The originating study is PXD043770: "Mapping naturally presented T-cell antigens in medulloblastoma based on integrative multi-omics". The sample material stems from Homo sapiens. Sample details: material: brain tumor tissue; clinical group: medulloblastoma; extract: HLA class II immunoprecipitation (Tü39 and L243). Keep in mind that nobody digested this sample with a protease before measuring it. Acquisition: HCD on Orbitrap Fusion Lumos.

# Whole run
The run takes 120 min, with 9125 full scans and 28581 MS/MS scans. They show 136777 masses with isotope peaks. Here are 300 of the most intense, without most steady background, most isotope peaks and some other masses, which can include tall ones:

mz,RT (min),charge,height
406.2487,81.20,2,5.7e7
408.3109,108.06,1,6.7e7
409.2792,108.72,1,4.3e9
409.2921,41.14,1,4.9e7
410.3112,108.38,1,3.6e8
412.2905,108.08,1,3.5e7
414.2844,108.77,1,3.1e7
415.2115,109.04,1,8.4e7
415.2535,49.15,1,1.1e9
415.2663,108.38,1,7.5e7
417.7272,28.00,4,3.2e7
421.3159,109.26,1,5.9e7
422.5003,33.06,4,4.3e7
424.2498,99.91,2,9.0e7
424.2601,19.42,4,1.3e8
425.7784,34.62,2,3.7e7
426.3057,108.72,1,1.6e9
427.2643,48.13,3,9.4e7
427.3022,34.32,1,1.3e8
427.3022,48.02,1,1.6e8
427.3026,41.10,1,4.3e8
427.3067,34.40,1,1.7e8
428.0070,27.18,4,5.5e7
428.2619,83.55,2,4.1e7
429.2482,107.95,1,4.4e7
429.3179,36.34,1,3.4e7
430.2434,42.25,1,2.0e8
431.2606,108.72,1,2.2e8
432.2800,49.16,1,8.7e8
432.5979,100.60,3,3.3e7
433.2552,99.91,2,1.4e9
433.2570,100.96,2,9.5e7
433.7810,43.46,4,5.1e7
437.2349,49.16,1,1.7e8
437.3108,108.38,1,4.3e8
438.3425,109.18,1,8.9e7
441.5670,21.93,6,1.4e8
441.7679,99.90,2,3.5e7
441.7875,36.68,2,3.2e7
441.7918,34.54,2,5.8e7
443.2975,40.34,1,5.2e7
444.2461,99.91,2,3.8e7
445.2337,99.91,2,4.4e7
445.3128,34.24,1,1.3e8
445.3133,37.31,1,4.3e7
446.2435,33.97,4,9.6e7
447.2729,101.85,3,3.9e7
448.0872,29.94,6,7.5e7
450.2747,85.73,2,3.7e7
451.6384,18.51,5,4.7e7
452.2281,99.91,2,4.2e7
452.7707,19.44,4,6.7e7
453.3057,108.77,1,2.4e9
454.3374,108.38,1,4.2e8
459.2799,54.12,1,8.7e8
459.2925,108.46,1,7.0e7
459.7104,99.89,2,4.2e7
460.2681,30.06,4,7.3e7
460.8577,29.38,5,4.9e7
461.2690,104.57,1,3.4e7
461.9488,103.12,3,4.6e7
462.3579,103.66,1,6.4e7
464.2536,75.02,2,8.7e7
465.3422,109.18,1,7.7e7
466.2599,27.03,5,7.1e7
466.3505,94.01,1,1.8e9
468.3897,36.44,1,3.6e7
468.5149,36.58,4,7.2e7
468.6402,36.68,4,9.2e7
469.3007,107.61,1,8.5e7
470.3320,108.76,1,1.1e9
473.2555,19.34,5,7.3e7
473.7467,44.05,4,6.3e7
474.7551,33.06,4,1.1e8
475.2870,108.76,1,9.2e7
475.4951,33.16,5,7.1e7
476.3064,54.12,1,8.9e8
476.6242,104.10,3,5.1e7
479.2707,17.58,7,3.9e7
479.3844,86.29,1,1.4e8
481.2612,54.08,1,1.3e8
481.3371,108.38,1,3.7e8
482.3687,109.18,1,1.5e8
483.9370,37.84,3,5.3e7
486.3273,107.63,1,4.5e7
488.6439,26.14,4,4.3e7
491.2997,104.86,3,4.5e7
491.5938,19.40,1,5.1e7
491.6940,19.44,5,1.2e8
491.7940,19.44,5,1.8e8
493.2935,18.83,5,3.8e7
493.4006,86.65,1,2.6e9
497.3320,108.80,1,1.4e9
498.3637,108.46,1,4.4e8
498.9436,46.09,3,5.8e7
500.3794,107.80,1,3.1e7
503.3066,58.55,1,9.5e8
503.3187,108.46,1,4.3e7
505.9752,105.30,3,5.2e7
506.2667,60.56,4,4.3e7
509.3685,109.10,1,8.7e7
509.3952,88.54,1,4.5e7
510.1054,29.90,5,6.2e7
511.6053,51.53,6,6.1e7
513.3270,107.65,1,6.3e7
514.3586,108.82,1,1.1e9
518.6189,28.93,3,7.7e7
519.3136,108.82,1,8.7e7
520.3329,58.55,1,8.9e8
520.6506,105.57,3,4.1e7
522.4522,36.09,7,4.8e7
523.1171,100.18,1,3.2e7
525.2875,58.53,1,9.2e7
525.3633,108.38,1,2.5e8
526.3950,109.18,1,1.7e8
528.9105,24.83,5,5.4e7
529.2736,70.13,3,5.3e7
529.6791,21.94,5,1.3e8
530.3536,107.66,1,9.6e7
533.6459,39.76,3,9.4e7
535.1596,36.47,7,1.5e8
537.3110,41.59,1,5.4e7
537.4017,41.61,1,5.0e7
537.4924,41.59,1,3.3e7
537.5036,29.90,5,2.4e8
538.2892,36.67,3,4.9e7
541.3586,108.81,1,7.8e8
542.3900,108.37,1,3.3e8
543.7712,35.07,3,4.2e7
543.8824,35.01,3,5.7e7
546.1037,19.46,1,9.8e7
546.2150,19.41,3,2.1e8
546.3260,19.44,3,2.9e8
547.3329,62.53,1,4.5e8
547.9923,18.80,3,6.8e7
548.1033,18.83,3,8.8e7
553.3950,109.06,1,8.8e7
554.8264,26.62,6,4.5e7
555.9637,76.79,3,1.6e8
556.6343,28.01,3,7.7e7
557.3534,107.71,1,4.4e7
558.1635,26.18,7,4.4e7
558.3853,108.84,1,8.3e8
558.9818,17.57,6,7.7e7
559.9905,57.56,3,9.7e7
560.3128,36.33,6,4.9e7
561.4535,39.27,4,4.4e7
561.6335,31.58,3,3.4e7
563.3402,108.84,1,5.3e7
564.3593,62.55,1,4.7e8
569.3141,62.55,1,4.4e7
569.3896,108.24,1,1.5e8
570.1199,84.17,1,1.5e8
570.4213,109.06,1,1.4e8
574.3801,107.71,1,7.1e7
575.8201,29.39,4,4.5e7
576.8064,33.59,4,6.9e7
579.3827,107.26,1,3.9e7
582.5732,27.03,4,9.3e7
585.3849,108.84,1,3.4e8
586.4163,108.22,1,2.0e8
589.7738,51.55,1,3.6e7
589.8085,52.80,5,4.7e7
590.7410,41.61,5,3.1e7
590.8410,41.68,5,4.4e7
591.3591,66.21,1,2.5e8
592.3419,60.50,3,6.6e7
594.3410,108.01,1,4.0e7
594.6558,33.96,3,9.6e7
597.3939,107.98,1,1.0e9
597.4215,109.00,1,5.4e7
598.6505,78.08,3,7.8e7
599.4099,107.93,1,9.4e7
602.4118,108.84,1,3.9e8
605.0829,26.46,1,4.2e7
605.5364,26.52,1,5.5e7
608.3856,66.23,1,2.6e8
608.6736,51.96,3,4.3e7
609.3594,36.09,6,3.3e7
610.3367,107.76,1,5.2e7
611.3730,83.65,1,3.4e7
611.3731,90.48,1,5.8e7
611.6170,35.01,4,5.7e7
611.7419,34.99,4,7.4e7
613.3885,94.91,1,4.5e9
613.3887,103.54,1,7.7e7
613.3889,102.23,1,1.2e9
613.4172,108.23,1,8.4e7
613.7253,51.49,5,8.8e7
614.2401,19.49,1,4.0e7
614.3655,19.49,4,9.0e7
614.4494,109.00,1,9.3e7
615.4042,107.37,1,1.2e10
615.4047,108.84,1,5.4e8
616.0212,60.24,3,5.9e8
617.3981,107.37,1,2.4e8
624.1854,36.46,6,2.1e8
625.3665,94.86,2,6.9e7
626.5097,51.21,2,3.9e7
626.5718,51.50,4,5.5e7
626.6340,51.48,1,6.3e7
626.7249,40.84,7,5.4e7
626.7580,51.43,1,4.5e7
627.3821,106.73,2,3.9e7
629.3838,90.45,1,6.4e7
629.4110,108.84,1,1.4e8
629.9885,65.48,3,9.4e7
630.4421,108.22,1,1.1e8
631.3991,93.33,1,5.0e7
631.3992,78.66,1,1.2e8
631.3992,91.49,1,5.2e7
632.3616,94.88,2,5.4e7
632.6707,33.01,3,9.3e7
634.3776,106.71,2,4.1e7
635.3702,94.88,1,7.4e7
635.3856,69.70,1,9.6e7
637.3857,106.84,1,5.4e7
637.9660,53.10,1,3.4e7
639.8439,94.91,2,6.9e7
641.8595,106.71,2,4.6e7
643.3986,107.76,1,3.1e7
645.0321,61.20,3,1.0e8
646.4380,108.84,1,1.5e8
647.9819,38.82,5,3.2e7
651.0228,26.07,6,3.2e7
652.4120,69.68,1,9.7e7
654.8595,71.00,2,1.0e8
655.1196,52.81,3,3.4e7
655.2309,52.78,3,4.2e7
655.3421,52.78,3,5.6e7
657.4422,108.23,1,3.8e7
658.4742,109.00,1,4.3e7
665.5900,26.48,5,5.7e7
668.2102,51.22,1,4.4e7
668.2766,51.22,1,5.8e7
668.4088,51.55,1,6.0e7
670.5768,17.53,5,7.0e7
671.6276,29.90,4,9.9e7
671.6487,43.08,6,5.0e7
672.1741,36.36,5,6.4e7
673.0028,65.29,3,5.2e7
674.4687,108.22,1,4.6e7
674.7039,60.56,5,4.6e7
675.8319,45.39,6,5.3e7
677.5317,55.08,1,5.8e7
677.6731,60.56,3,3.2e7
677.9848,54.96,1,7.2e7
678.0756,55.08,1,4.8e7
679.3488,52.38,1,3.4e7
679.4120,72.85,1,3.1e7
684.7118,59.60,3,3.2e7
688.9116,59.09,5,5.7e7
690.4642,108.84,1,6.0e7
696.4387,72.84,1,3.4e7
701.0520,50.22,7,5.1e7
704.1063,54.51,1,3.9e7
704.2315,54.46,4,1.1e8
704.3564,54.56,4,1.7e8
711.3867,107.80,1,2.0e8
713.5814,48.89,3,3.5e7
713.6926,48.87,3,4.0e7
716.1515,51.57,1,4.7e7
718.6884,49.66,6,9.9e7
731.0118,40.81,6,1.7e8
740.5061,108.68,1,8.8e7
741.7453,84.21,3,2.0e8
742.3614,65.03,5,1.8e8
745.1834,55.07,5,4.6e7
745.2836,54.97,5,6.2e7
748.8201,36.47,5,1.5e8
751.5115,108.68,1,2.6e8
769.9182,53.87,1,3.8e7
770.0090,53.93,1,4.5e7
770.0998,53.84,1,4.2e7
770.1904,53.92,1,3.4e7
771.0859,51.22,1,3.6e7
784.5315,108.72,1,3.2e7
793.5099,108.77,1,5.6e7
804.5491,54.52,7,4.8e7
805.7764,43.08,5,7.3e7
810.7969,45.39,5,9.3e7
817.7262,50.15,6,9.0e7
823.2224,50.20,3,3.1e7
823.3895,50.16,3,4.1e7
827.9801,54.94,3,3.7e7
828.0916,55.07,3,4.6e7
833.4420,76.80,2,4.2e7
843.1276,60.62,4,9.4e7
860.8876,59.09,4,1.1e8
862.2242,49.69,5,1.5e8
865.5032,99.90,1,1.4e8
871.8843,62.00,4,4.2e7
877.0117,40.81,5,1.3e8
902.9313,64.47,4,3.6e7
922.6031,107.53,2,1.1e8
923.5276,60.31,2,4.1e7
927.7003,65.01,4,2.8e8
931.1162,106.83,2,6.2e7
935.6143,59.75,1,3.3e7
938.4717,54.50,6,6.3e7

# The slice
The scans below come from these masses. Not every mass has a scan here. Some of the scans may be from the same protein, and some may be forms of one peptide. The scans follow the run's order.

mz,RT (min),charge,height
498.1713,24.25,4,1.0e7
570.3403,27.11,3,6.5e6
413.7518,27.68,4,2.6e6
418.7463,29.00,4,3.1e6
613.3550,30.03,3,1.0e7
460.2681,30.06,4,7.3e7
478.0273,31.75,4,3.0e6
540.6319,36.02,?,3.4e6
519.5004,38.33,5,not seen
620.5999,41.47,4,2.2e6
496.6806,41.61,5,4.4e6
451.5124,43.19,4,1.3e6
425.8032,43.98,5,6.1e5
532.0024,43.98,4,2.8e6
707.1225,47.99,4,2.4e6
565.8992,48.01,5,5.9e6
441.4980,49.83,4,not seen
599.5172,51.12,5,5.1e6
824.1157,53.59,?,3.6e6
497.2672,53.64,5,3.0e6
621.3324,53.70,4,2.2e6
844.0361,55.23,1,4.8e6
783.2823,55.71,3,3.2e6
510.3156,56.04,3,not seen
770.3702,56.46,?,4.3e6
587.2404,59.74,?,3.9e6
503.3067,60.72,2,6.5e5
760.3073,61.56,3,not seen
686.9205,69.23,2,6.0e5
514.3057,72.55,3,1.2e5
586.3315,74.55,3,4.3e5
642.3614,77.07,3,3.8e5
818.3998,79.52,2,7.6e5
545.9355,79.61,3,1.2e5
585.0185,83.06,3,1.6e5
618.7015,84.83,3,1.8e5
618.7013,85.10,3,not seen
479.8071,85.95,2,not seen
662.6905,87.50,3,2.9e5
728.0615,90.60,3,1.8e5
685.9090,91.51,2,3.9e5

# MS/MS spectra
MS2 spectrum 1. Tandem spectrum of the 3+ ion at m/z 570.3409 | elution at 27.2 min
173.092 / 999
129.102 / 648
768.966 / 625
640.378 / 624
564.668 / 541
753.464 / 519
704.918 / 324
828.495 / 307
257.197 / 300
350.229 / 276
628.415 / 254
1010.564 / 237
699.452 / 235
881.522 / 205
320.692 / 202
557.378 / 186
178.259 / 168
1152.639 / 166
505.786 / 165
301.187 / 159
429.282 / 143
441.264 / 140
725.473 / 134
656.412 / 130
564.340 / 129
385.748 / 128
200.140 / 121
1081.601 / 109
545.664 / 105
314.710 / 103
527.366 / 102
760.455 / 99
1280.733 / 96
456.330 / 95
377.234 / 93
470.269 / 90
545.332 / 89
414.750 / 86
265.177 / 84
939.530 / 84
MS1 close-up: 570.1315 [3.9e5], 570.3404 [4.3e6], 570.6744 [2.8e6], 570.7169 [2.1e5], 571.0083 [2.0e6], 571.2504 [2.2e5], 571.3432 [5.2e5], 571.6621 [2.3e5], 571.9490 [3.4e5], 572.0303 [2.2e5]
Ranking:
1. LERIQIQEAAKKKPG	99%
Matched peaks: [(173.092, "y2"), (301.187, "y3"), (429.282, "y4"), (557.378, "y5"), (628.415, "y6"), (314.710, "y6^2"), (699.452, "y7"), (350.229, "y7^2"), (828.495, "y8"), (414.750, "y8^2"), (640.378, "b5"), (320.692, "b5^2"), (753.464, "b6"), (377.234, "b6^2"), (881.522, "b7"), (441.264, "b7^2"), (1010.564, "b8"), (505.786, "b8^2"), (1081.601, "b9"), (1152.639, "b10"), (1280.733, "b11"), (704.918, "b12^2"), (768.966, "b13^2"), (939.530, "y9-NH3"), (470.269, "y9-NH3^2"), (760.455, "b13-NH3^2"), (564.340, "p-H2O^3"), (564.668, "p-NH3^3"), (200.140, "internal AK"), (257.197, "internal KK"), (456.330, "internal AKKK")]

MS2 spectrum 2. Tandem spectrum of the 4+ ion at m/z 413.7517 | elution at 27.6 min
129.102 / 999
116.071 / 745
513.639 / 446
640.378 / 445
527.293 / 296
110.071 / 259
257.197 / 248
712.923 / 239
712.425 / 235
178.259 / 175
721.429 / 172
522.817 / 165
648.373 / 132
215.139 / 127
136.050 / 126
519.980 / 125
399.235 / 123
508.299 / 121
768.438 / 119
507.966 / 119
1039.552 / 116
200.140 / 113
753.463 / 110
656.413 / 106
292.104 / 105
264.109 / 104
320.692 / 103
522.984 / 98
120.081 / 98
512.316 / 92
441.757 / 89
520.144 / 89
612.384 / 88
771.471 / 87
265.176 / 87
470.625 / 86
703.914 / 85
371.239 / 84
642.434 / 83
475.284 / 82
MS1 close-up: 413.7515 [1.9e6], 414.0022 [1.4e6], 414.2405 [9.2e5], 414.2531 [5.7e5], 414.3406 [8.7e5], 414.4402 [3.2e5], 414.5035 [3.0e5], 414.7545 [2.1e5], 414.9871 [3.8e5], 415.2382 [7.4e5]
Relative to scan 1, the neutral mass is about 57.02 Da lighter. Shared peaks include scan 1's b5, b5^2 and b6. Moved by the same mass: scan 1's y2 to 116.071 (y1 here), y7 to 642.434 (y6 here), y8 to 771.471 (y7 here).
Ranking:
1. LERIQIQEAAKKKP	99%
Matched peaks: [(116.071, "y1"), (642.434, "y6"), (771.471, "y7"), (470.625, "y12^3"), (513.639, "y13^3"), (399.235, "b3"), (512.316, "b4"), (640.378, "b5"), (320.692, "b5^2"), (753.463, "b6"), (441.757, "y8-NH3^2"), (215.139, "a2"), (371.239, "a3"), (612.384, "a5"), (527.293, "internal ERIQ")]

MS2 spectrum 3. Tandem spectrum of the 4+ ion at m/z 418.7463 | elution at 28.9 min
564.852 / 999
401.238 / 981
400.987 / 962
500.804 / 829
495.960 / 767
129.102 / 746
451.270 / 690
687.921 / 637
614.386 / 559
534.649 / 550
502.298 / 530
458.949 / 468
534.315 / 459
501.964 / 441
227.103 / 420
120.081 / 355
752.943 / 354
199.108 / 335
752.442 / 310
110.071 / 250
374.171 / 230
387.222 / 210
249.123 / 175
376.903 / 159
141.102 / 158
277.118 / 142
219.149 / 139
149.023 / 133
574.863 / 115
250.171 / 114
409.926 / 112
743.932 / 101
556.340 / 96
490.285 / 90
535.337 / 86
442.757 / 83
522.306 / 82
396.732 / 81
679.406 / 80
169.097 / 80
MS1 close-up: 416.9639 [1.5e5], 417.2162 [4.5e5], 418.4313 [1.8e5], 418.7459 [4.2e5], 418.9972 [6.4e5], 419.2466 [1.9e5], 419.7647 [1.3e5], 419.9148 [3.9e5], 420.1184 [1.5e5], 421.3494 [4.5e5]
Ranking:
1. APEFVKVKGNLRRTG	99%
Matched peaks: [(387.222, "y7^2"), (451.270, "y8^2"), (500.804, "y9^2"), (564.852, "y10^2"), (376.903, "y10^3"), (614.386, "y11^2"), (409.926, "y11^3"), (687.921, "y12^2"), (458.949, "y12^3"), (752.442, "y13^2"), (501.964, "y13^3"), (534.315, "y14^3"), (400.987, "y14^4"), (169.097, "b2"), (442.757, "y8-NH3^2"), (556.340, "y10-NH3^2"), (679.406, "y12-NH3^2"), (743.932, "y13-NH3^2"), (141.102, "a2"), (199.108, "internal PE-CO"), (227.103, "internal PE"), (249.123, "internal EF-CO"), (277.118, "internal EF"), (374.171, "internal PEF"), (120.081, "immonium F"), (401.238, "y14^4+i"), (502.298, "y13^3+i"), (534.649, "y14^3+i"), (752.943, "y13^2+i")]

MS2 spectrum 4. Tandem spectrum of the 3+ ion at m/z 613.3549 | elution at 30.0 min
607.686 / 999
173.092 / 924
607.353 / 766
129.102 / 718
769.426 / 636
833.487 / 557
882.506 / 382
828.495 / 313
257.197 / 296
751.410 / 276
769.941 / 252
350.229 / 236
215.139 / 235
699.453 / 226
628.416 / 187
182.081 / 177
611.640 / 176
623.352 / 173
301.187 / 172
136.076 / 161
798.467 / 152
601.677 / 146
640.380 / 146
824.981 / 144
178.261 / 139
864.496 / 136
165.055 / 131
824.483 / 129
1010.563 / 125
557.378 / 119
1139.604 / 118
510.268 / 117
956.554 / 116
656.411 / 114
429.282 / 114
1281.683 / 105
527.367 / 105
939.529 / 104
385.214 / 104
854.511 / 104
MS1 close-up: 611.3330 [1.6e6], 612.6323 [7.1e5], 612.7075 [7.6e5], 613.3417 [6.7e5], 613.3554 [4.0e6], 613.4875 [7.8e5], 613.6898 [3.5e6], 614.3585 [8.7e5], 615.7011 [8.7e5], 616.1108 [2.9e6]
Against scan 1, the neutral mass is about 129.04 Da heavier. Shared peaks include that scan's y2, y3, y4, y5, y6, y7, y7^2 and y8. Moved by the same mass, divided by the ion's charge: scan 1's b5 to 769.426 (b6 here), b5^2 to 385.214 (b6^2 here), b6 to 882.506 (b7 here), b7 to 1010.563 (b8 here), b8 to 1139.604 (b9 here).
Ranking:
1. ELERIQIQEAAKKKPG	99%
Matched peaks: [(173.092, "y2"), (301.187, "y3"), (429.282, "y4"), (557.378, "y5"), (628.416, "y6"), (699.453, "y7"), (350.229, "y7^2"), (828.495, "y8"), (956.554, "y9"), (798.467, "y14^2"), (769.426, "b6"), (385.214, "b6^2"), (882.506, "b7"), (1010.563, "b8"), (1139.604, "b9"), (1281.683, "b11"), (833.487, "b14^2"), (939.529, "y9-NH3"), (510.268, "b4-H2O"), (623.352, "b5-H2O"), (751.410, "b6-H2O"), (864.496, "b7-H2O"), (824.483, "b14-H2O^2"), (824.981, "b14-NH3^2"), (215.139, "a2"), (854.511, "a7"), (607.353, "p-H2O^3"), (607.686, "p-NH3^3"), (257.197, "internal KK")]

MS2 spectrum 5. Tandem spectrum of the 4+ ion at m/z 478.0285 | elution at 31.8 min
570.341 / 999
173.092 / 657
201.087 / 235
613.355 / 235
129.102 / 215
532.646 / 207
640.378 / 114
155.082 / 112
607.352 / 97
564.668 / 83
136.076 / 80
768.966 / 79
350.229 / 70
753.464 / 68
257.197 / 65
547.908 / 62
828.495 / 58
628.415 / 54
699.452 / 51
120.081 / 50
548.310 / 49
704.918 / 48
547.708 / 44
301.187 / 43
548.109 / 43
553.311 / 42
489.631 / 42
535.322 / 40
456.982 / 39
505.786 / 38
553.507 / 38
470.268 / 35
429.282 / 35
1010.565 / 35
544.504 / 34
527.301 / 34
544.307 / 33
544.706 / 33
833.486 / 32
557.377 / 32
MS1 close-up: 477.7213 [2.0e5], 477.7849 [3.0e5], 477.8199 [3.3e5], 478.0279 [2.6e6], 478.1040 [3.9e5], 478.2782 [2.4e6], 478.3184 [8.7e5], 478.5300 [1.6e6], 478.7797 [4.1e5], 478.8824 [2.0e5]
Compared with scan 4, the neutral mass is about 71.04 Da heavier. Shared peaks include that scan's y2, y3, y4, y5, y6, y7, y7^2 and y8.
Ranking:
1. AELERIQIQEAAKKKPG	99%
Matched peaks: [(173.092, "y2"), (301.187, "y3"), (429.282, "y4"), (557.377, "y5"), (628.415, "y6"), (699.452, "y7"), (350.229, "y7^2"), (828.495, "y8"), (535.322, "y10^2"), (489.631, "y13^3"), (532.646, "y14^3"), (570.341, "y15^3"), (613.355, "y16^3"), (201.087, "b2"), (155.082, "y2-H2O"), (470.268, "y9-NH3^2"), (257.197, "internal KK")]

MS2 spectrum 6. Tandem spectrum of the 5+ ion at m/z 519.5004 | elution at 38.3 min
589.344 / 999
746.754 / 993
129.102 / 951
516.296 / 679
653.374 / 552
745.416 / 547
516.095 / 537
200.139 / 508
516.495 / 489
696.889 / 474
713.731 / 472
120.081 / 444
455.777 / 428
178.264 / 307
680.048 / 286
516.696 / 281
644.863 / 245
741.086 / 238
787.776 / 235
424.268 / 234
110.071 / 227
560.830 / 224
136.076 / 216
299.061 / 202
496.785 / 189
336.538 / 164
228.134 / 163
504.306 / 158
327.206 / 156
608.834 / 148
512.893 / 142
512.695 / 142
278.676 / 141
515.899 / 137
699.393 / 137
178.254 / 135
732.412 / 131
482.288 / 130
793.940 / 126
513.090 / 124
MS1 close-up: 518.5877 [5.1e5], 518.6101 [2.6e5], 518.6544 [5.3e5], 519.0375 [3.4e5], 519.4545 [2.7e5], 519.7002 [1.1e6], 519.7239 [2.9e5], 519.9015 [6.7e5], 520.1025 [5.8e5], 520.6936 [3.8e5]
Ranking:
1. KNIVTPRTPPPSQGKGRGLSLSRF	99%
Matched peaks: [(496.785, "y9^2"), (560.830, "y10^2"), (589.344, "y11^2"), (653.374, "y12^2"), (696.889, "y13^2"), (745.416, "y14^2"), (793.940, "y15^2"), (680.048, "y19^3"), (713.731, "y20^3"), (746.754, "y21^3"), (278.676, "b5^2"), (327.206, "b6^2"), (455.777, "b8^2"), (504.306, "b9^2"), (336.538, "b9^3"), (515.899, "p-H2O^5"), (516.095, "p-NH3^5"), (200.139, "internal NI-CO"), (228.134, "internal NI"), (120.081, "immonium F"), (516.296, "p-NH3^5+i"), (516.495, "p-NH3^5+2i"), (516.696, "p-NH3^5+3i")]

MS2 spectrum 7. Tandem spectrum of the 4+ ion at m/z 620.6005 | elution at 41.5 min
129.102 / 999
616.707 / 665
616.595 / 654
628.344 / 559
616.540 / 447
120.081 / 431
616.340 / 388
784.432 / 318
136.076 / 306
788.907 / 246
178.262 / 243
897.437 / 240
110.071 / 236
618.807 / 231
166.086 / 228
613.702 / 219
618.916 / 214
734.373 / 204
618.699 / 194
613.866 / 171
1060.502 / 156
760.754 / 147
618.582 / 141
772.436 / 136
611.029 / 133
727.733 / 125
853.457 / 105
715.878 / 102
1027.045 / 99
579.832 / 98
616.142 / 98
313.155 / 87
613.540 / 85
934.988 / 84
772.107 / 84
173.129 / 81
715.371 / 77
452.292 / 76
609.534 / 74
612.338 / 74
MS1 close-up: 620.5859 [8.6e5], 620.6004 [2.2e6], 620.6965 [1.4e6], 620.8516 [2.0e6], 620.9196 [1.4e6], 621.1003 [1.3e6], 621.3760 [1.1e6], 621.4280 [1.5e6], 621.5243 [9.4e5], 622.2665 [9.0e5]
Ranking:
1. KAVKGKYKFLQKYYHRGAFF	99%
Matched peaks: [(166.086, "y1"), (313.155, "y2"), (734.373, "y6"), (897.437, "y7"), (1060.502, "y8"), (715.371, "y11^2"), (788.907, "y12^2"), (1027.045, "y16^2"), (727.733, "y17^3"), (760.754, "y18^3"), (784.432, "y19^3"), (452.292, "b8^2"), (772.107, "b19^3"), (616.340, "p-NH3^4"), (110.071, "immonium H"), (120.081, "immonium F"), (136.076, "immonium Y"), (616.595, "p-NH3^4+i"), (715.878, "y11^2+i"), (772.436, "b19^3+i")]

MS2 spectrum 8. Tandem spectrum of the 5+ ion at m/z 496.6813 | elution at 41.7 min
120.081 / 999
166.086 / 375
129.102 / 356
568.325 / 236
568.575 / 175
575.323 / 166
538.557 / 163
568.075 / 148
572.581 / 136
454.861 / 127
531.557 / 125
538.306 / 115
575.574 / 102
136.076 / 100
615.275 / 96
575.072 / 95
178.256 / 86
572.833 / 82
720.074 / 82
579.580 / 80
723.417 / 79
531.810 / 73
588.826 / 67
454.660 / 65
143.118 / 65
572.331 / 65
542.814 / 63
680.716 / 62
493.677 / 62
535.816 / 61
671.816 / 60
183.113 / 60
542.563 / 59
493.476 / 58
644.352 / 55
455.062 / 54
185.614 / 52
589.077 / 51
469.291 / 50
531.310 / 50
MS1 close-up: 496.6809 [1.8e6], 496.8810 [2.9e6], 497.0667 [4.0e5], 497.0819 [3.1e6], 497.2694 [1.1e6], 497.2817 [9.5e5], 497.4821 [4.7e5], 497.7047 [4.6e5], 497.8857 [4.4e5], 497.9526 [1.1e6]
Ranking:
1. KAVKGKYKFLQKYYHRGAFF	60%
2. another sequence or form	40%
Matched peaks: [(166.086, "y1"), (183.113, "b2-NH3"), (120.081, "immonium F"), (136.076, "immonium Y")]

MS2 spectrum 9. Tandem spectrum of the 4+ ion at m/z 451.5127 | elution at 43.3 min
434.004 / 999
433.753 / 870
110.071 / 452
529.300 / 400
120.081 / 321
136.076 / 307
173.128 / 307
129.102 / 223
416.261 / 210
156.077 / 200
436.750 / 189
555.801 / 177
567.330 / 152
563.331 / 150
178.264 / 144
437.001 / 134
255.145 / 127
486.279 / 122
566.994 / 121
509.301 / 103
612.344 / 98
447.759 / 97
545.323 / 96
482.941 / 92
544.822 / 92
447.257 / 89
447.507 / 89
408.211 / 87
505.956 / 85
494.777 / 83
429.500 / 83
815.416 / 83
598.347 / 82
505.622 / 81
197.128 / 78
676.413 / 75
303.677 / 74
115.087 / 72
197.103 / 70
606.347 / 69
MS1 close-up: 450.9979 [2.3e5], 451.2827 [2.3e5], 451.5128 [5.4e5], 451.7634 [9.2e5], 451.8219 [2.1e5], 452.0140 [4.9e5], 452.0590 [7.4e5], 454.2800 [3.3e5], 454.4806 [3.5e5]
Ranking:
1. SLRMARANARLFGIRA	90%
Matched peaks: [(416.261, "y4"), (563.331, "y5"), (676.413, "y6"), (509.301, "y9^2"), (544.822, "y10^2"), (482.941, "y13^3"), (555.801, "b10-NH3^2"), (612.344, "b11-NH3^2"), (173.128, "a2"), (447.257, "p-NH3^4"), (120.081, "immonium F"), (447.507, "p-NH3^4+i"), (447.759, "p-NH3^4+2i"), (545.323, "y10^2+i")]

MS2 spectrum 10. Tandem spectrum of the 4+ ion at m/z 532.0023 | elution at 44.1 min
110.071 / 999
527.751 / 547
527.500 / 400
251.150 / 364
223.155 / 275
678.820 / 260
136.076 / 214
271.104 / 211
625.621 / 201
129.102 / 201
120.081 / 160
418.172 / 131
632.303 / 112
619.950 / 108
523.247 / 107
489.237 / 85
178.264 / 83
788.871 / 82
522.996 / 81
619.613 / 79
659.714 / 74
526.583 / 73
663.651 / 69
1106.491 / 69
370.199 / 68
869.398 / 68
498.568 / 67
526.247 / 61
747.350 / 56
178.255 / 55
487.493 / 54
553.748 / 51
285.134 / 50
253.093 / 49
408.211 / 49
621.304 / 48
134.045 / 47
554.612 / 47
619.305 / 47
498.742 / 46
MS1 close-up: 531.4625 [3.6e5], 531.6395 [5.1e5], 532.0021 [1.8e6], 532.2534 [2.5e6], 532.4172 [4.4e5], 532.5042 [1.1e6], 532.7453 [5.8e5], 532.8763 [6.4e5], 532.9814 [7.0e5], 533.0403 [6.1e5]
Ranking:
1. HLHYIERYEDHTIFHD	99%
Matched peaks: [(134.045, "y1"), (271.104, "y2"), (418.172, "y3"), (632.303, "y5"), (869.398, "y13^2"), (625.621, "y14^3"), (251.150, "b2"), (621.304, "b9^2"), (678.820, "b10^2"), (747.350, "b11^2"), (498.568, "b11^3"), (253.093, "y2-H2O"), (370.199, "b3-H2O"), (788.871, "b12-H2O^2"), (223.155, "a2"), (527.500, "p-H2O^4"), (527.751, "p-NH3^4"), (285.134, "internal FH"), (110.071, "immonium H"), (120.081, "immonium F"), (136.076, "immonium Y")]

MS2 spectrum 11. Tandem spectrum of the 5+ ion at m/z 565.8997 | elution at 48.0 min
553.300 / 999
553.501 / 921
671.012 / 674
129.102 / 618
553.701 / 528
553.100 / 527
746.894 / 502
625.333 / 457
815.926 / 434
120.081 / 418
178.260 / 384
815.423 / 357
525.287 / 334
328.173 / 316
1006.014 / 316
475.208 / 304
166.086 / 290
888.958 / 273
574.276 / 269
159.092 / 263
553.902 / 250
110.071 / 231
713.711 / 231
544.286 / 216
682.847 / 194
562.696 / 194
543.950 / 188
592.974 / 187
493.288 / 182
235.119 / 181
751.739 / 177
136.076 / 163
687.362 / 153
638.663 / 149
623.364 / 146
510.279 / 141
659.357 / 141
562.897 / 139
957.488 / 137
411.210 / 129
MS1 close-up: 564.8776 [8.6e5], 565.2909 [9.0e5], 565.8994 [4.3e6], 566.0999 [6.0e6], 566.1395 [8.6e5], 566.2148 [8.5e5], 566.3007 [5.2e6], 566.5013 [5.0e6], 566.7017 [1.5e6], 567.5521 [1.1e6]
Ranking:
1. RNGM(+15.99)VLKPHFHKDWQRRVATWF	99%
Matched peaks: [(166.086, "y1"), (625.333, "y9^2"), (682.847, "y10^2"), (746.894, "y11^2"), (815.423, "y12^2"), (543.950, "y12^3"), (888.958, "y13^2"), (592.974, "y13^3"), (957.488, "y14^2"), (638.663, "y14^3"), (1006.014, "y15^2"), (671.012, "y15^3"), (713.711, "y16^3"), (328.173, "b3"), (475.208, "b4"), (574.276, "b5"), (687.362, "b6"), (525.287, "b9^2"), (411.210, "b4-CH4SO"), (510.279, "b5-CH4SO"), (623.364, "b6-CH4SO"), (553.100, "p-CH4SO^5"), (235.119, "internal PH"), (110.071, "immonium H"), (120.081, "immonium F"), (159.092, "immonium W"), (544.286, "y12^3+i"), (553.300, "p-CH4SO^5+i"), (553.501, "p-CH4SO^5+2i"), (553.701, "p-CH4SO^5+3i"), (815.926, "y12^2+i")]

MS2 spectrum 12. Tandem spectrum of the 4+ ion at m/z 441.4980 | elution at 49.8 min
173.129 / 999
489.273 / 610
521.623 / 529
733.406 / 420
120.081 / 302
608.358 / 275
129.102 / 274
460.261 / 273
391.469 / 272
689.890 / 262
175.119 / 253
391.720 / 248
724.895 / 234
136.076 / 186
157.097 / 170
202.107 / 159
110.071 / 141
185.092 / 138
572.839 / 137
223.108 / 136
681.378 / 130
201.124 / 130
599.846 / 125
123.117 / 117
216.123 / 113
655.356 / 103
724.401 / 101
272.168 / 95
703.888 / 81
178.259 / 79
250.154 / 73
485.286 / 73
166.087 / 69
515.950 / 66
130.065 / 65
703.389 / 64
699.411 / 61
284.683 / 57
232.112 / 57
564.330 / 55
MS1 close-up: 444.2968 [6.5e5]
Ranking:
1. SIPSYAFNRVPSLRR	90%
Matched peaks: [(175.119, "y1"), (572.839, "y9^2"), (608.358, "y10^2"), (689.890, "y11^2"), (460.261, "y11^3"), (733.406, "y12^2"), (489.273, "y12^3"), (521.623, "y13^3"), (391.469, "y13^4"), (201.124, "b2"), (564.330, "y9-NH3^2"), (599.846, "y10-NH3^2"), (681.378, "y11-NH3^2"), (724.401, "y12-H2O^2"), (724.895, "y12-NH3^2"), (173.129, "a2"), (157.097, "internal PS-CO"), (185.092, "internal PS"), (120.081, "immonium F"), (136.076, "immonium Y"), (391.720, "y13^4+i")]

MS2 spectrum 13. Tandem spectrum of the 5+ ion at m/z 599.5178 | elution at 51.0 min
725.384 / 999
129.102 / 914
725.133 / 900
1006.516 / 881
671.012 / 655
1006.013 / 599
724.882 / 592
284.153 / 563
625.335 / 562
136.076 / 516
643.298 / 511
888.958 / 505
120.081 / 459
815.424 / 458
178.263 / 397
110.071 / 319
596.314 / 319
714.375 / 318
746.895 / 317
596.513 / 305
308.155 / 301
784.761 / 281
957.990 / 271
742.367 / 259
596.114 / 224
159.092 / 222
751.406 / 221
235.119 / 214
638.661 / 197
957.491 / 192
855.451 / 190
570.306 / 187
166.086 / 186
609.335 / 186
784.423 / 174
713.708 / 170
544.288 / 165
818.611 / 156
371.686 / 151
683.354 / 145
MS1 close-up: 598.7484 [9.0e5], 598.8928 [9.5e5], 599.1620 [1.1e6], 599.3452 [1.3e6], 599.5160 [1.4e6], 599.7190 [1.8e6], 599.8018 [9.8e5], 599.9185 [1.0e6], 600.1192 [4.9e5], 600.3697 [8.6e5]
Compared with scan 11, the neutral mass is about 168.09 Da heavier. Shared peaks include that scan's y11^2, y12^2, y13^2, y14^2, y14^3, y15^2, y15^3 and y16^3. Shifted by that mass, divided by the ion's charge: that scan's b4 to 643.298 (b6 here), b5 to 742.367 (b7 here), b6 to 855.451 (b8 here), b9^2 to 609.335 (b11^2 here).
Ranking:
1. PSRNGMVLKPHFHKDWQRRVATWF	90%
Matched peaks: [(166.086, "y1"), (625.335, "y9^2"), (746.895, "y11^2"), (815.424, "y12^2"), (888.958, "y13^2"), (957.491, "y14^2"), (638.661, "y14^3"), (1006.013, "y15^2"), (671.012, "y15^3"), (713.708, "y16^3"), (784.423, "y18^3"), (643.298, "b6"), (742.367, "b7"), (371.686, "b7^2"), (855.451, "b8"), (609.335, "b11^2"), (714.375, "a7"), (596.114, "p-NH3^5"), (235.119, "internal PH"), (110.071, "immonium H"), (120.081, "immonium F"), (159.092, "immonium W"), (596.314, "p-NH3^5+i"), (596.513, "p-NH3^5+2i"), (784.761, "y18^3+i"), (957.990, "y14^2+i"), (1006.516, "y15^2+i")]

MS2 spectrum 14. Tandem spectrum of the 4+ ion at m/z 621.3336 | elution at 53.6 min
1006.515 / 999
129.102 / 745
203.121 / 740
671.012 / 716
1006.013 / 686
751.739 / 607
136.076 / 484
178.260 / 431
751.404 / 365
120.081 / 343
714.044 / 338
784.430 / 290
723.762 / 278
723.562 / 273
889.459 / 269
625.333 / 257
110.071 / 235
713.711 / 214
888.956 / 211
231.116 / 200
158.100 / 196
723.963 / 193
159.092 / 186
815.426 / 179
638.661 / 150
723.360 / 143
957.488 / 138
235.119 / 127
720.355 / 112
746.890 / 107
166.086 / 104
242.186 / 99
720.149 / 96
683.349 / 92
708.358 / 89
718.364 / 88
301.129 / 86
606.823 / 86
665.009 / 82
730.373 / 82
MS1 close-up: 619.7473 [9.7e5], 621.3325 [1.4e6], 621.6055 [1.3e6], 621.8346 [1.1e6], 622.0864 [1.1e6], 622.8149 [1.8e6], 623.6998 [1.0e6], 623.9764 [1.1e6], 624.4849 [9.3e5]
Relative to scan 13, this peptide measures about 511.25 Da lighter. Recurring here: scan 13's y12^2, y13^2, y14^2, y14^3, y15^2, y15^3, y16^3 and y18^3. Shifted by that mass: scan 13's b7 to 231.116 (b2 here).
Ranking:
1. MVLKPHFHKDWQRRVATWF	99%
Matched peaks: [(166.086, "y1"), (625.333, "y9^2"), (746.890, "y11^2"), (815.426, "y12^2"), (888.956, "y13^2"), (957.488, "y14^2"), (638.661, "y14^3"), (1006.013, "y15^2"), (671.012, "y15^3"), (713.711, "y16^3"), (751.404, "y17^3"), (784.430, "y18^3"), (231.116, "b2"), (203.121, "a2"), (235.119, "internal PH"), (242.186, "internal LK"), (110.071, "immonium H"), (120.081, "immonium F"), (159.092, "immonium W"), (714.044, "y16^3+i"), (751.739, "y17^3+i"), (889.459, "y13^2+i"), (1006.515, "y15^2+i")]

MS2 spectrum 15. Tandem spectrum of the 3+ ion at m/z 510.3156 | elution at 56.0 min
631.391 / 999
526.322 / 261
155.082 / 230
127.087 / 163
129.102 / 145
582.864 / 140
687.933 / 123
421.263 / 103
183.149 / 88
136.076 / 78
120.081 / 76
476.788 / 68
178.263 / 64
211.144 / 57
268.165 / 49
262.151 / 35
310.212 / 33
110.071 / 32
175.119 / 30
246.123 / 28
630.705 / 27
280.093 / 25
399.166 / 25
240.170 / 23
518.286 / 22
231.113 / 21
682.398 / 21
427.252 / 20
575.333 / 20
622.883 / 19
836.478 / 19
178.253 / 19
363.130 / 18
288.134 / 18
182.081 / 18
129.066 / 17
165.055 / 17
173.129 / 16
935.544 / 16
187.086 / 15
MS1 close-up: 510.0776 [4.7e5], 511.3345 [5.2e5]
Ranking:
1. GPLPIVVASPRGPLR	99%
Matched peaks: [(175.119, "y1"), (427.252, "y8^2"), (476.788, "y9^2"), (526.322, "y10^2"), (582.864, "y11^2"), (631.391, "y12^2"), (421.263, "y12^3"), (687.933, "y13^2"), (155.082, "b2"), (268.165, "b3"), (836.478, "y8-NH3"), (935.544, "y9-NH3"), (622.883, "y12-NH3^2"), (127.087, "a2"), (240.170, "a3"), (183.149, "internal PL-CO"), (211.144, "internal PL"), (310.212, "internal PIV")]

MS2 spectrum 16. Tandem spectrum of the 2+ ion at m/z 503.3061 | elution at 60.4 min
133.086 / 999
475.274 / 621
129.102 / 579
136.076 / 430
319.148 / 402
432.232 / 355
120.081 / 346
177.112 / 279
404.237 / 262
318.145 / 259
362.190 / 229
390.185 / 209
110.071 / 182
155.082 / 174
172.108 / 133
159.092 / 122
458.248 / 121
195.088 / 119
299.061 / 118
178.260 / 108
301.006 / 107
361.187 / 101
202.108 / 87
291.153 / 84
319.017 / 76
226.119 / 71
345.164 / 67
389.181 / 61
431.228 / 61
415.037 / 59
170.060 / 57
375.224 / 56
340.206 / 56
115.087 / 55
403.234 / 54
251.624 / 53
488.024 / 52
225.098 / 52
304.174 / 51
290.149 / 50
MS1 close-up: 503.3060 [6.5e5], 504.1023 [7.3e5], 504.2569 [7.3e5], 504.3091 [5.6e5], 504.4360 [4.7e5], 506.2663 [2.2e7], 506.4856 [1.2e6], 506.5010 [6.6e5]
Ranking: not identified

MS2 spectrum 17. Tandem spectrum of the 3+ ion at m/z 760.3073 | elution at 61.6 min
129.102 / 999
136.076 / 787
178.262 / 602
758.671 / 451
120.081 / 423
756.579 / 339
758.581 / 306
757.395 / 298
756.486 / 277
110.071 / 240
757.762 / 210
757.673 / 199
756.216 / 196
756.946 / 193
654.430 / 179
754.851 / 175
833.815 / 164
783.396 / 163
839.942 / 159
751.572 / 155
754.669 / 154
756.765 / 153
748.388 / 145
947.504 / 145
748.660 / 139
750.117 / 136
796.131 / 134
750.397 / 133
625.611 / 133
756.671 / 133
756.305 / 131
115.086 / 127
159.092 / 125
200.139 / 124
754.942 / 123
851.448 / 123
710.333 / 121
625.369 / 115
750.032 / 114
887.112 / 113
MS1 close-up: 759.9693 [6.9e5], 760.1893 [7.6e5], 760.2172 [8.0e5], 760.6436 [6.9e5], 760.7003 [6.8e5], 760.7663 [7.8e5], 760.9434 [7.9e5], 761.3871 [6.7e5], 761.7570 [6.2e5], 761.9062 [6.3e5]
Ranking: unassigned

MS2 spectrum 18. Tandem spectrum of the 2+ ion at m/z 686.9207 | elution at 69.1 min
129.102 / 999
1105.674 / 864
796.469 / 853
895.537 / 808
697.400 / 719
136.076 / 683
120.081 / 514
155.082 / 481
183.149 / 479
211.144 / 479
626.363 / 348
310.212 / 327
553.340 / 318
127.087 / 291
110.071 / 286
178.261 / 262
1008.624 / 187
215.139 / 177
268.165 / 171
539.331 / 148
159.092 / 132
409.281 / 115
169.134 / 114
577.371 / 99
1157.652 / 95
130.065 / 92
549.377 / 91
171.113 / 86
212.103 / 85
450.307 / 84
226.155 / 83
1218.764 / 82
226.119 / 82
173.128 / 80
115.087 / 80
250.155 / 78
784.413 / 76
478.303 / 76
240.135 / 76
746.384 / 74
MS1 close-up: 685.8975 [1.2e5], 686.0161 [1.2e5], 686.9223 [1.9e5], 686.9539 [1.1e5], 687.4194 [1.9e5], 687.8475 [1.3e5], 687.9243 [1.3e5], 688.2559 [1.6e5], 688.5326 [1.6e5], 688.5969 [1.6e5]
Relative to scan 15, the neutral mass is about 156.10 Da lighter. The peaks in common include that scan's b2 and b3. Shifted by that mass, divided by the ion's charge: scan 15's y12^2 to 553.340 (y11^2 here).
Ranking:
1. GPLPIVVASPRGPL	99%
Matched peaks: [(539.331, "y5"), (626.363, "y6"), (697.400, "y7"), (796.469, "y8"), (895.537, "y9"), (1008.624, "y10"), (1105.674, "y11"), (553.340, "y11^2"), (1218.764, "y12"), (155.082, "b2"), (268.165, "b3"), (478.303, "b5"), (577.371, "b6"), (211.144, "y2-H2O"), (250.155, "b3-H2O"), (127.087, "a2"), (450.307, "a5"), (549.377, "a6"), (171.113, "internal VA"), (310.212, "internal PIV"), (409.281, "internal PIVV")]

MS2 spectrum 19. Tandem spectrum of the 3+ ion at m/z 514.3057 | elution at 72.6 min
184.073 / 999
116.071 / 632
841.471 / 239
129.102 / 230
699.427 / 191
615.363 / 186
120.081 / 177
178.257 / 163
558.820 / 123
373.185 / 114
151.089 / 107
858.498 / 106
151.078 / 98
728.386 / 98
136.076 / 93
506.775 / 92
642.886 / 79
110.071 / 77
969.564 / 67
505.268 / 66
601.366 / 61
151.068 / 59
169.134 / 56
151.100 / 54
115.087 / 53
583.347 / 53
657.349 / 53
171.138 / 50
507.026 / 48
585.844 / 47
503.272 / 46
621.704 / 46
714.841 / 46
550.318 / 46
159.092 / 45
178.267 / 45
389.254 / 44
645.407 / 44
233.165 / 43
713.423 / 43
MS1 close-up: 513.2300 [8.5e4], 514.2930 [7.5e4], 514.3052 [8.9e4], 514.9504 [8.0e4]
Ranking:
1. RQMLQALKFLPVP	99%
Matched peaks: [(116.071, "y1"), (657.349, "b5"), (728.386, "b6"), (841.471, "b7"), (969.564, "b8"), (558.820, "b9^2"), (615.363, "b10^2"), (713.423, "b12^2"), (389.254, "internal LKF"), (120.081, "immonium F")]

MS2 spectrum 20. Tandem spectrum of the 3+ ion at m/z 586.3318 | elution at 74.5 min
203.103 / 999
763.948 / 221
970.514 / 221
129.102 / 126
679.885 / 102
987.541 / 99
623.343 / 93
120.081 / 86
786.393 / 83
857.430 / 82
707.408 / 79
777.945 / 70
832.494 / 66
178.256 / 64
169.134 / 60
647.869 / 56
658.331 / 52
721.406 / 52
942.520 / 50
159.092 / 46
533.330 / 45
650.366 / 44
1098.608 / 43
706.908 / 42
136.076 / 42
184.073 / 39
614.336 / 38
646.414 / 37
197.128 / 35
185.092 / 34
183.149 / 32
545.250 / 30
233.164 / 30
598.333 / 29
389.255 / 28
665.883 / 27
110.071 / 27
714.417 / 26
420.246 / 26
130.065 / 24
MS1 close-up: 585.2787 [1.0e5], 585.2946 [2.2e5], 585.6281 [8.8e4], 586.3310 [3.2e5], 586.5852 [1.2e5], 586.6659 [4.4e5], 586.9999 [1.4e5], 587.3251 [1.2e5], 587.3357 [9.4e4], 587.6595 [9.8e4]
Ranking:
1. ERQMLQALKFLPVPS	99%
Matched peaks: [(203.103, "y2"), (545.250, "b4"), (658.331, "b5"), (786.393, "b6"), (857.430, "b7"), (970.514, "b8"), (1098.608, "b9"), (623.343, "b10^2"), (679.885, "b11^2"), (777.945, "b13^2"), (185.092, "y2-H2O"), (614.336, "b10-H2O^2"), (942.520, "a8"), (169.134, "internal PV-CO"), (197.128, "internal PV"), (389.255, "internal LKF"), (120.081, "immonium F")]
Looks chimeric with: TGATLINEQWLLTTAK, charge 3, m/z 587.33; its peaks: y4 420.246, y5 533.330, y6 646.414, y7 832.494

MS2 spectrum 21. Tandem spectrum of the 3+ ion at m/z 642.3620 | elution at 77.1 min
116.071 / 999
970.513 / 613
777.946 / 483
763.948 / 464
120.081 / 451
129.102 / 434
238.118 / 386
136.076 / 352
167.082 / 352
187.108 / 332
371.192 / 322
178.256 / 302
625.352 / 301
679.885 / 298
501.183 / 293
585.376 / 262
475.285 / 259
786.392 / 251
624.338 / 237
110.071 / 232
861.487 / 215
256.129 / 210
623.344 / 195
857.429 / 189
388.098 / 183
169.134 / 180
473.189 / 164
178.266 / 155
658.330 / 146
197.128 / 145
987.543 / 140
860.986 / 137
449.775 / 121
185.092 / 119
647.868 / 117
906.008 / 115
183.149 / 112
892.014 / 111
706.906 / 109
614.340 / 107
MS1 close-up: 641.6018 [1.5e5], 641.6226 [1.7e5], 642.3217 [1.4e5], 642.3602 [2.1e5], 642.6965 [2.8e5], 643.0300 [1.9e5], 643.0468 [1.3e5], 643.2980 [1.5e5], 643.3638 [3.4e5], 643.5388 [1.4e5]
Compared with scan 20, this peptide measures about 168.09 Da heavier. Recurring here: that scan's b5, b6, b7, b8, b10^2, b11^2 and b13^2. Shifted by that mass: that scan's y2 to 371.192 (y4 here).
Ranking:
1. ERQMLQALKFLPVPSAP	99%
Matched peaks: [(116.071, "y1"), (187.108, "y2"), (371.192, "y4"), (658.330, "b5"), (786.392, "b6"), (857.429, "b7"), (970.513, "b8"), (623.344, "b10^2"), (679.885, "b11^2"), (777.946, "b13^2"), (256.129, "y3-H2O"), (614.340, "b10-H2O^2"), (860.986, "b15-H2O^2"), (167.082, "internal PS-H2O"), (169.134, "internal PV-CO"), (185.092, "internal PS"), (197.128, "internal PV"), (120.081, "immonium F"), (861.487, "b15-H2O^2+i")]

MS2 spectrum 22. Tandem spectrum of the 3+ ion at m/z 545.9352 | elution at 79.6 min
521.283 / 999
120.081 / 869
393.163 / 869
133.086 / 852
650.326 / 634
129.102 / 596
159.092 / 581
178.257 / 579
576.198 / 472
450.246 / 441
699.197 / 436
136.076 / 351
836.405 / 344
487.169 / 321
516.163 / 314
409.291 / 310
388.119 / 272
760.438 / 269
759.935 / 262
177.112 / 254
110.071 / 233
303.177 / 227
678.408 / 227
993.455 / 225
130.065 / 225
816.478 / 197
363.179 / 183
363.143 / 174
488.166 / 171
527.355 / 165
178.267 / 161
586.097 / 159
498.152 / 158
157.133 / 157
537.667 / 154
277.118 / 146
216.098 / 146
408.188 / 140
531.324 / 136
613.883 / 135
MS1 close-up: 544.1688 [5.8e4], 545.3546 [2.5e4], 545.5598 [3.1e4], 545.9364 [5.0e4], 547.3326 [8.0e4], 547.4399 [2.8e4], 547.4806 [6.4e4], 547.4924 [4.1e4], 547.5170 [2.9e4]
Ranking:
1. NGPVGVFEWEAFARG	90%
Matched peaks: [(303.177, "y3"), (450.246, "y4"), (521.283, "y5"), (650.326, "y6"), (836.405, "y7"), (408.188, "b5-NH3"), (120.081, "immonium F"), (159.092, "immonium W")]

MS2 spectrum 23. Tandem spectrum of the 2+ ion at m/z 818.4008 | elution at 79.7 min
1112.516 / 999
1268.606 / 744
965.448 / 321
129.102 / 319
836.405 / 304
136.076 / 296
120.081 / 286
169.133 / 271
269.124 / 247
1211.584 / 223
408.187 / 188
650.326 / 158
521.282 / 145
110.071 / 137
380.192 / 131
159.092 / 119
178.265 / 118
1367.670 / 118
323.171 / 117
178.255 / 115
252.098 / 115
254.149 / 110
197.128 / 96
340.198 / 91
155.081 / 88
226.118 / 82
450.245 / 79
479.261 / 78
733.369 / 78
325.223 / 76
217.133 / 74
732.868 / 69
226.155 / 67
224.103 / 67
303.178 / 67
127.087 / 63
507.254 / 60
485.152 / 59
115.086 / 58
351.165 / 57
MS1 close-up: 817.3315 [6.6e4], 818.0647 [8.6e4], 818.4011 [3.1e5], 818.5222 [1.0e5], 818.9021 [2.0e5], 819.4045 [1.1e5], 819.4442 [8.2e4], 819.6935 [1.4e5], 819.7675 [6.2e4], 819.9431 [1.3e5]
Same neutral mass as scan 22, at another charge and at about the same time. Shared peaks include that scan's y3, y4, y5, y6 and y7.
Ranking:
1. NGPVGVFEWEAFARG	99%
Matched peaks: [(303.178, "y3"), (450.245, "y4"), (521.282, "y5"), (650.326, "y6"), (836.405, "y7"), (965.448, "y8"), (1112.516, "y9"), (1211.584, "y10"), (1268.606, "y11"), (1367.670, "y12"), (732.868, "y13^2"), (269.124, "b3"), (252.098, "b3-NH3"), (351.165, "b4-NH3"), (408.187, "b5-NH3"), (507.254, "b6-NH3"), (127.087, "internal GP-CO"), (155.081, "internal GP"), (169.133, "internal PV-CO"), (197.128, "internal PV"), (254.149, "internal GPV"), (120.081, "immonium F"), (159.092, "immonium W"), (733.369, "y13^2+i")]

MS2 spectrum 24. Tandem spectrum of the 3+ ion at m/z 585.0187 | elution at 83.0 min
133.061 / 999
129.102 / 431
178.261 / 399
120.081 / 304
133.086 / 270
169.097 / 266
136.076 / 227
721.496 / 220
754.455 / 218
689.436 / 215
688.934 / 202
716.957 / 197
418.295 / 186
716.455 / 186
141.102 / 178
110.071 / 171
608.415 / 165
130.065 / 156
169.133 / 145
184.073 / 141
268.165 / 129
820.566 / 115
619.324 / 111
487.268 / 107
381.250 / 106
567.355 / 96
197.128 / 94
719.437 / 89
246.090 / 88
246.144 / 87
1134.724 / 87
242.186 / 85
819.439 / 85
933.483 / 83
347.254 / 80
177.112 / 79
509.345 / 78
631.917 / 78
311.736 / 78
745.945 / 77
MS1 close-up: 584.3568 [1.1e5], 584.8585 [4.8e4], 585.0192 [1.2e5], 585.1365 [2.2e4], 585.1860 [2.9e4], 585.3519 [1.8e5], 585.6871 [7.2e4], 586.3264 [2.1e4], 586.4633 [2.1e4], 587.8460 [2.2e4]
Ranking:
1. APVLKVIVNSLKNMIN	99%
Matched peaks: [(133.061, "y1"), (246.144, "y2"), (619.324, "y5"), (819.439, "y7"), (933.483, "y8"), (169.097, "b2"), (268.165, "b3"), (381.250, "b4"), (509.345, "b5"), (608.415, "b6"), (721.496, "b7"), (820.566, "b8"), (1134.724, "b11"), (631.917, "b12^2"), (688.934, "b13^2"), (754.455, "b14^2"), (745.945, "b14-NH3^2"), (141.102, "a2"), (169.133, "internal PV-CO"), (197.128, "internal PV"), (242.186, "internal LK"), (246.090, "internal NM"), (487.268, "internal LKNM"), (689.436, "b13^2+i")]

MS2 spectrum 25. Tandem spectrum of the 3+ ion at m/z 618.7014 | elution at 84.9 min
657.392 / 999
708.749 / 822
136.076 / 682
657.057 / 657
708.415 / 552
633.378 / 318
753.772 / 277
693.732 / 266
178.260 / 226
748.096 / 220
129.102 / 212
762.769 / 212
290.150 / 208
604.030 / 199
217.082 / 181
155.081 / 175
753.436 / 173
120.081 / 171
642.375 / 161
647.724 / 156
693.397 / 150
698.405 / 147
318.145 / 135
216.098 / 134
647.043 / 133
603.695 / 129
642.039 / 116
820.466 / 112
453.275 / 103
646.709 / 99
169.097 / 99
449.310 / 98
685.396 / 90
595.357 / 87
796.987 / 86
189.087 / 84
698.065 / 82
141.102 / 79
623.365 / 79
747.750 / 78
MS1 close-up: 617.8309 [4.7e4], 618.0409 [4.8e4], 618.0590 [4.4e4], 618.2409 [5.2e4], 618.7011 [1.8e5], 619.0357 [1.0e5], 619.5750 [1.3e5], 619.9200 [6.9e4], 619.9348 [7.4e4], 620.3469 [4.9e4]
Ranking:
1. APVLKVIVNSLKNMINT	60%
2. another sequence or form	40%
Matched peaks: [(169.097, "b2"), (216.098, "y2-H2O"), (217.082, "y2-NH3"), (141.102, "a2")]

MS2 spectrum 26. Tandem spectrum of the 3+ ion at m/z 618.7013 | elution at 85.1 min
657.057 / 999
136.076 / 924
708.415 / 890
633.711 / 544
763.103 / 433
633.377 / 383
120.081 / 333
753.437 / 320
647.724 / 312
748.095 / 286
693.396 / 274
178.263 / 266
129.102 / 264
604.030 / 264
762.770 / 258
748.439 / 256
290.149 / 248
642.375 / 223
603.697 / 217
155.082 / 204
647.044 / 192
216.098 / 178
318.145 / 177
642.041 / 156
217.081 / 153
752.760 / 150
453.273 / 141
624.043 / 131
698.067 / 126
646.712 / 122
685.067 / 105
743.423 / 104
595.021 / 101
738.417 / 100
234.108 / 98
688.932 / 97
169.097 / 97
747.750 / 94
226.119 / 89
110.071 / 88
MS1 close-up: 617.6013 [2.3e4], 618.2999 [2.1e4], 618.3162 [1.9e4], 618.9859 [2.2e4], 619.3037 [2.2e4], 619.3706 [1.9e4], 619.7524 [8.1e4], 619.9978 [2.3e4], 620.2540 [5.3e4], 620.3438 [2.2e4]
Relative to scan 24, this peptide measures about 101.05 Da heavier. Recurring here: scan 24's b2 and b13^2. Moved by the same mass: that scan's y1 to 234.108 (y2 here).
Ranking:
1. APVLKVIVNSLKNMINT	60%
2. another sequence or form	40%
Matched peaks: [(234.108, "y2"), (595.021, "y16^3"), (169.097, "b2"), (688.932, "b13^2"), (216.098, "y2-H2O"), (217.081, "y2-NH3")]

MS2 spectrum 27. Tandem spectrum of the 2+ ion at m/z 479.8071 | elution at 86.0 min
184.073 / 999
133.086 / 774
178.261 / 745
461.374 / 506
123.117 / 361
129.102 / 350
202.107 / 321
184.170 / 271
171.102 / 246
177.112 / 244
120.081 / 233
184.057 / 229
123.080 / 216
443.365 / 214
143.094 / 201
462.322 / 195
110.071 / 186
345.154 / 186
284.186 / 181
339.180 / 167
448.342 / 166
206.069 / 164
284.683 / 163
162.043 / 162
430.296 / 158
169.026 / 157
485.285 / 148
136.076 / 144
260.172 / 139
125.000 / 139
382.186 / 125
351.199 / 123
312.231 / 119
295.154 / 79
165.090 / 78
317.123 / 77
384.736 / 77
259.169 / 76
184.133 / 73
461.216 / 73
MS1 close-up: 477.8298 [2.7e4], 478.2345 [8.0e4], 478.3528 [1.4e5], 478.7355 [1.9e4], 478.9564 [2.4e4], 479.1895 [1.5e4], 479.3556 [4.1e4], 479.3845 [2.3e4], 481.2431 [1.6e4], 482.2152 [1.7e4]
Ranking: no confident match

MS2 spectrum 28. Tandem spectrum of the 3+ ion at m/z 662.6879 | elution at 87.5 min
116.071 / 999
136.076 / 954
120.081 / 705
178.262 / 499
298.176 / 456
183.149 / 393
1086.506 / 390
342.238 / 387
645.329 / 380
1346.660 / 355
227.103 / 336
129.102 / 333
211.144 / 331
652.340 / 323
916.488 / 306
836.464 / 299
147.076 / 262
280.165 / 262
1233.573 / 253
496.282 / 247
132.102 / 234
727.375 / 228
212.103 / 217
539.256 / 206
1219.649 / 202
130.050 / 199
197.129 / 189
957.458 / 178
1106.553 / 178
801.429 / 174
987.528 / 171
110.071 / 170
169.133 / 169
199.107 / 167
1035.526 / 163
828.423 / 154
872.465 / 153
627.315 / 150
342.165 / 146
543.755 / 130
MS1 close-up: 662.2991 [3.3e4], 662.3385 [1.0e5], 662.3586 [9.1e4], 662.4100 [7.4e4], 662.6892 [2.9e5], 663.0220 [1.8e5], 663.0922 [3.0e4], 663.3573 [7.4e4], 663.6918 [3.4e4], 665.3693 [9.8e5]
Ranking:
1. NPAQQILAYAGFRLTPEP	90%
Matched peaks: [(116.071, "y1"), (342.165, "y3"), (916.488, "y8"), (987.528, "y9"), (212.103, "b2"), (539.256, "b5"), (652.340, "b6"), (836.464, "b8"), (227.103, "y2-H2O"), (120.081, "immonium F"), (136.076, "immonium Y")]

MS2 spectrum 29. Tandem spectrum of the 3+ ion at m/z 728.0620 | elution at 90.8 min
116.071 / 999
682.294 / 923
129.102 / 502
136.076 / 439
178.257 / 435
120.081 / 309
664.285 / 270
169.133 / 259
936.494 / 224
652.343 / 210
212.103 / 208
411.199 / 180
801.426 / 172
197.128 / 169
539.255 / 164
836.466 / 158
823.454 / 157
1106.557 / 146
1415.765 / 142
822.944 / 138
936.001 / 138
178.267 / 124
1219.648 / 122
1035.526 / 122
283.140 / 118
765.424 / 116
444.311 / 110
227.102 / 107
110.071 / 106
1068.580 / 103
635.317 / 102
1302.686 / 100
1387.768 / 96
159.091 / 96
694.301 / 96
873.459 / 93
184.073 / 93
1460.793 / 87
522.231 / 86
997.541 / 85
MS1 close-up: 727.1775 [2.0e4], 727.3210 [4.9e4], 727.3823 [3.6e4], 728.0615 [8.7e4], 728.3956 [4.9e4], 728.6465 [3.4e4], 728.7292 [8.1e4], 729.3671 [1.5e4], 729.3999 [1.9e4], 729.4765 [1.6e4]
Against scan 28, the neutral mass is about 196.12 Da heavier. Shared peaks include scan 28's b2, b5, b6, b8 and y1.
Ranking:
1. NPAQQILAYAGFRLTPEPVP	99%
Matched peaks: [(116.071, "y1"), (212.103, "b2"), (283.140, "b3"), (411.199, "b4"), (539.255, "b5"), (652.343, "b6"), (765.424, "b7"), (836.466, "b8"), (822.944, "b15^2"), (936.001, "b17^2"), (197.128, "y2-H2O"), (522.231, "b5-NH3"), (635.317, "b6-NH3"), (227.102, "internal PE"), (120.081, "immonium F"), (136.076, "immonium Y")]

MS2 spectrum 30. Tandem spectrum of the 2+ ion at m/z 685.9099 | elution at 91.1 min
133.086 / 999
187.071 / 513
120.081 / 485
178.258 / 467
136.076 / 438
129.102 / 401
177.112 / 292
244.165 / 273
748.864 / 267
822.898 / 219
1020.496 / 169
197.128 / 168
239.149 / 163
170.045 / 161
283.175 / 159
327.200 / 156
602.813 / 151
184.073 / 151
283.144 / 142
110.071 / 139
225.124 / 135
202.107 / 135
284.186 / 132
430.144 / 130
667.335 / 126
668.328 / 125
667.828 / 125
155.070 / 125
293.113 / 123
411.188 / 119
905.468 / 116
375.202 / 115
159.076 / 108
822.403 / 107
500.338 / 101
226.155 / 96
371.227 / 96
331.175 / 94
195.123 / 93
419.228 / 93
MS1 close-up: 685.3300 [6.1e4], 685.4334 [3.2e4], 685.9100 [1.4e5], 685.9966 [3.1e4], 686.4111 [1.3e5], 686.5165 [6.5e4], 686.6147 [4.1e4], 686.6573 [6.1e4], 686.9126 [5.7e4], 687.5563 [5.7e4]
Ranking: unassigned

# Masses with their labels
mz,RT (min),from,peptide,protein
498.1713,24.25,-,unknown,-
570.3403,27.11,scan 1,LERIQIQEAAKKKPG,SPOCK2
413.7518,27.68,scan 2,LERIQIQEAAKKKP,SPOCK2
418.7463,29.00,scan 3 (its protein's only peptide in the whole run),APEFVKVKGNLRRTG,FAM107B (rests on one peptide)
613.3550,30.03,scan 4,ELERIQIQEAAKKKPG,SPOCK2
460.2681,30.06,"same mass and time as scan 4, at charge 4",ELERIQIQEAAKKKPG,SPOCK2
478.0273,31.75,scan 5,AELERIQIQEAAKKKPG,SPOCK2
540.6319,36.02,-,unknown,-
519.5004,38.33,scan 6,KNIVTPRTPPPSQGKGRGLSLSRF,MBP
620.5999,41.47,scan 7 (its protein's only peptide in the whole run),KAVKGKYKFLQKYYHRGAFF,MFAP1 (rests on one peptide)
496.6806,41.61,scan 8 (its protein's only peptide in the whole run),KAVKGKYKFLQKYYHRGAFF (uncertain),"MFAP1, if the peptide is right (rests on one peptide)"
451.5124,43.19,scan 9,SLRMARANARLFGIRA,RPL13
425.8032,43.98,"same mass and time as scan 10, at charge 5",HLHYIERYEDHTIFHD,MRPS5
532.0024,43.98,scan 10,HLHYIERYEDHTIFHD,MRPS5
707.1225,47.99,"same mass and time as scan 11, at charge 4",RNGM(+15.99)VLKPHFHKDWQRRVATWF,RPL13
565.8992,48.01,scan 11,RNGM(+15.99)VLKPHFHKDWQRRVATWF,RPL13
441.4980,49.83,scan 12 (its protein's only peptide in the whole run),SIPSYAFNRVPSLRR,LRRC4B (rests on one peptide)
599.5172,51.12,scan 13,PSRNGMVLKPHFHKDWQRRVATWF,RPL13
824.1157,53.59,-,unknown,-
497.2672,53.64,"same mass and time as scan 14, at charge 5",MVLKPHFHKDWQRRVATWF,RPL13
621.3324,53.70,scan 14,MVLKPHFHKDWQRRVATWF,RPL13
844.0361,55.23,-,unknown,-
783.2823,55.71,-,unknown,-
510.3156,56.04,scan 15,GPLPIVVASPRGPLR,MRPS5
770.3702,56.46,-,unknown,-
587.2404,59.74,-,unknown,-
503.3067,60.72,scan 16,unknown,-
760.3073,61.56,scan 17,unknown,-
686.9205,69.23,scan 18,GPLPIVVASPRGPL,MRPS5
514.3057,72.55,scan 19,RQMLQALKFLPVP,FSD1
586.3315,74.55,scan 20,ERQMLQALKFLPVPS,FSD1
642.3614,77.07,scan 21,ERQMLQALKFLPVPSAP,FSD1
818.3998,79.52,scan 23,NGPVGVFEWEAFARG,PGK1
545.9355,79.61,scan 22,NGPVGVFEWEAFARG,PGK1
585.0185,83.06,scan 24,APVLKVIVNSLKNMIN,ASAH1
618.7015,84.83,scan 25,APVLKVIVNSLKNMINT (uncertain),"ASAH1, if the peptide is right"
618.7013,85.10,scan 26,APVLKVIVNSLKNMINT (uncertain),"ASAH1, if the peptide is right"
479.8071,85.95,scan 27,unknown,-
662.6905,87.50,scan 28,NPAQQILAYAGFRLTPEP,TMEM255B
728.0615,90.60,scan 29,NPAQQILAYAGFRLTPEPVP,TMEM255B
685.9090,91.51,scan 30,unknown,-

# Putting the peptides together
- Scans 1, 2, 4 and 5: 4 peptides of Testican-2 (SPOCK2, Q92563). These scans cover residues 315-331 of its 424 residues.
- Scans 9, 11, 13 and 14: 4 peptides of Large ribosomal subunit protein eL13 (RPL13, P26373). These scans cover residues 3-26 and 181-196 of its 211 residues.
- Scans 10, 15 and 18: 3 peptides of Small ribosomal subunit protein uS5m (MRPS5, P82675). These scans cover residues 278-293 and 378-392 of its 430 residues.
- Scans 19, 20 and 21: 3 peptides of Fibronectin type III and SPRY domain-containing protein 1 (FSD1, Q9BTV5). These scans cover residues 152-168 of its 496 residues.
- Scans 28 and 29: 2 peptides of Transmembrane protein 255B (TMEM255B, Q8WV15). These scans cover residues 242-261 of its 326 residues.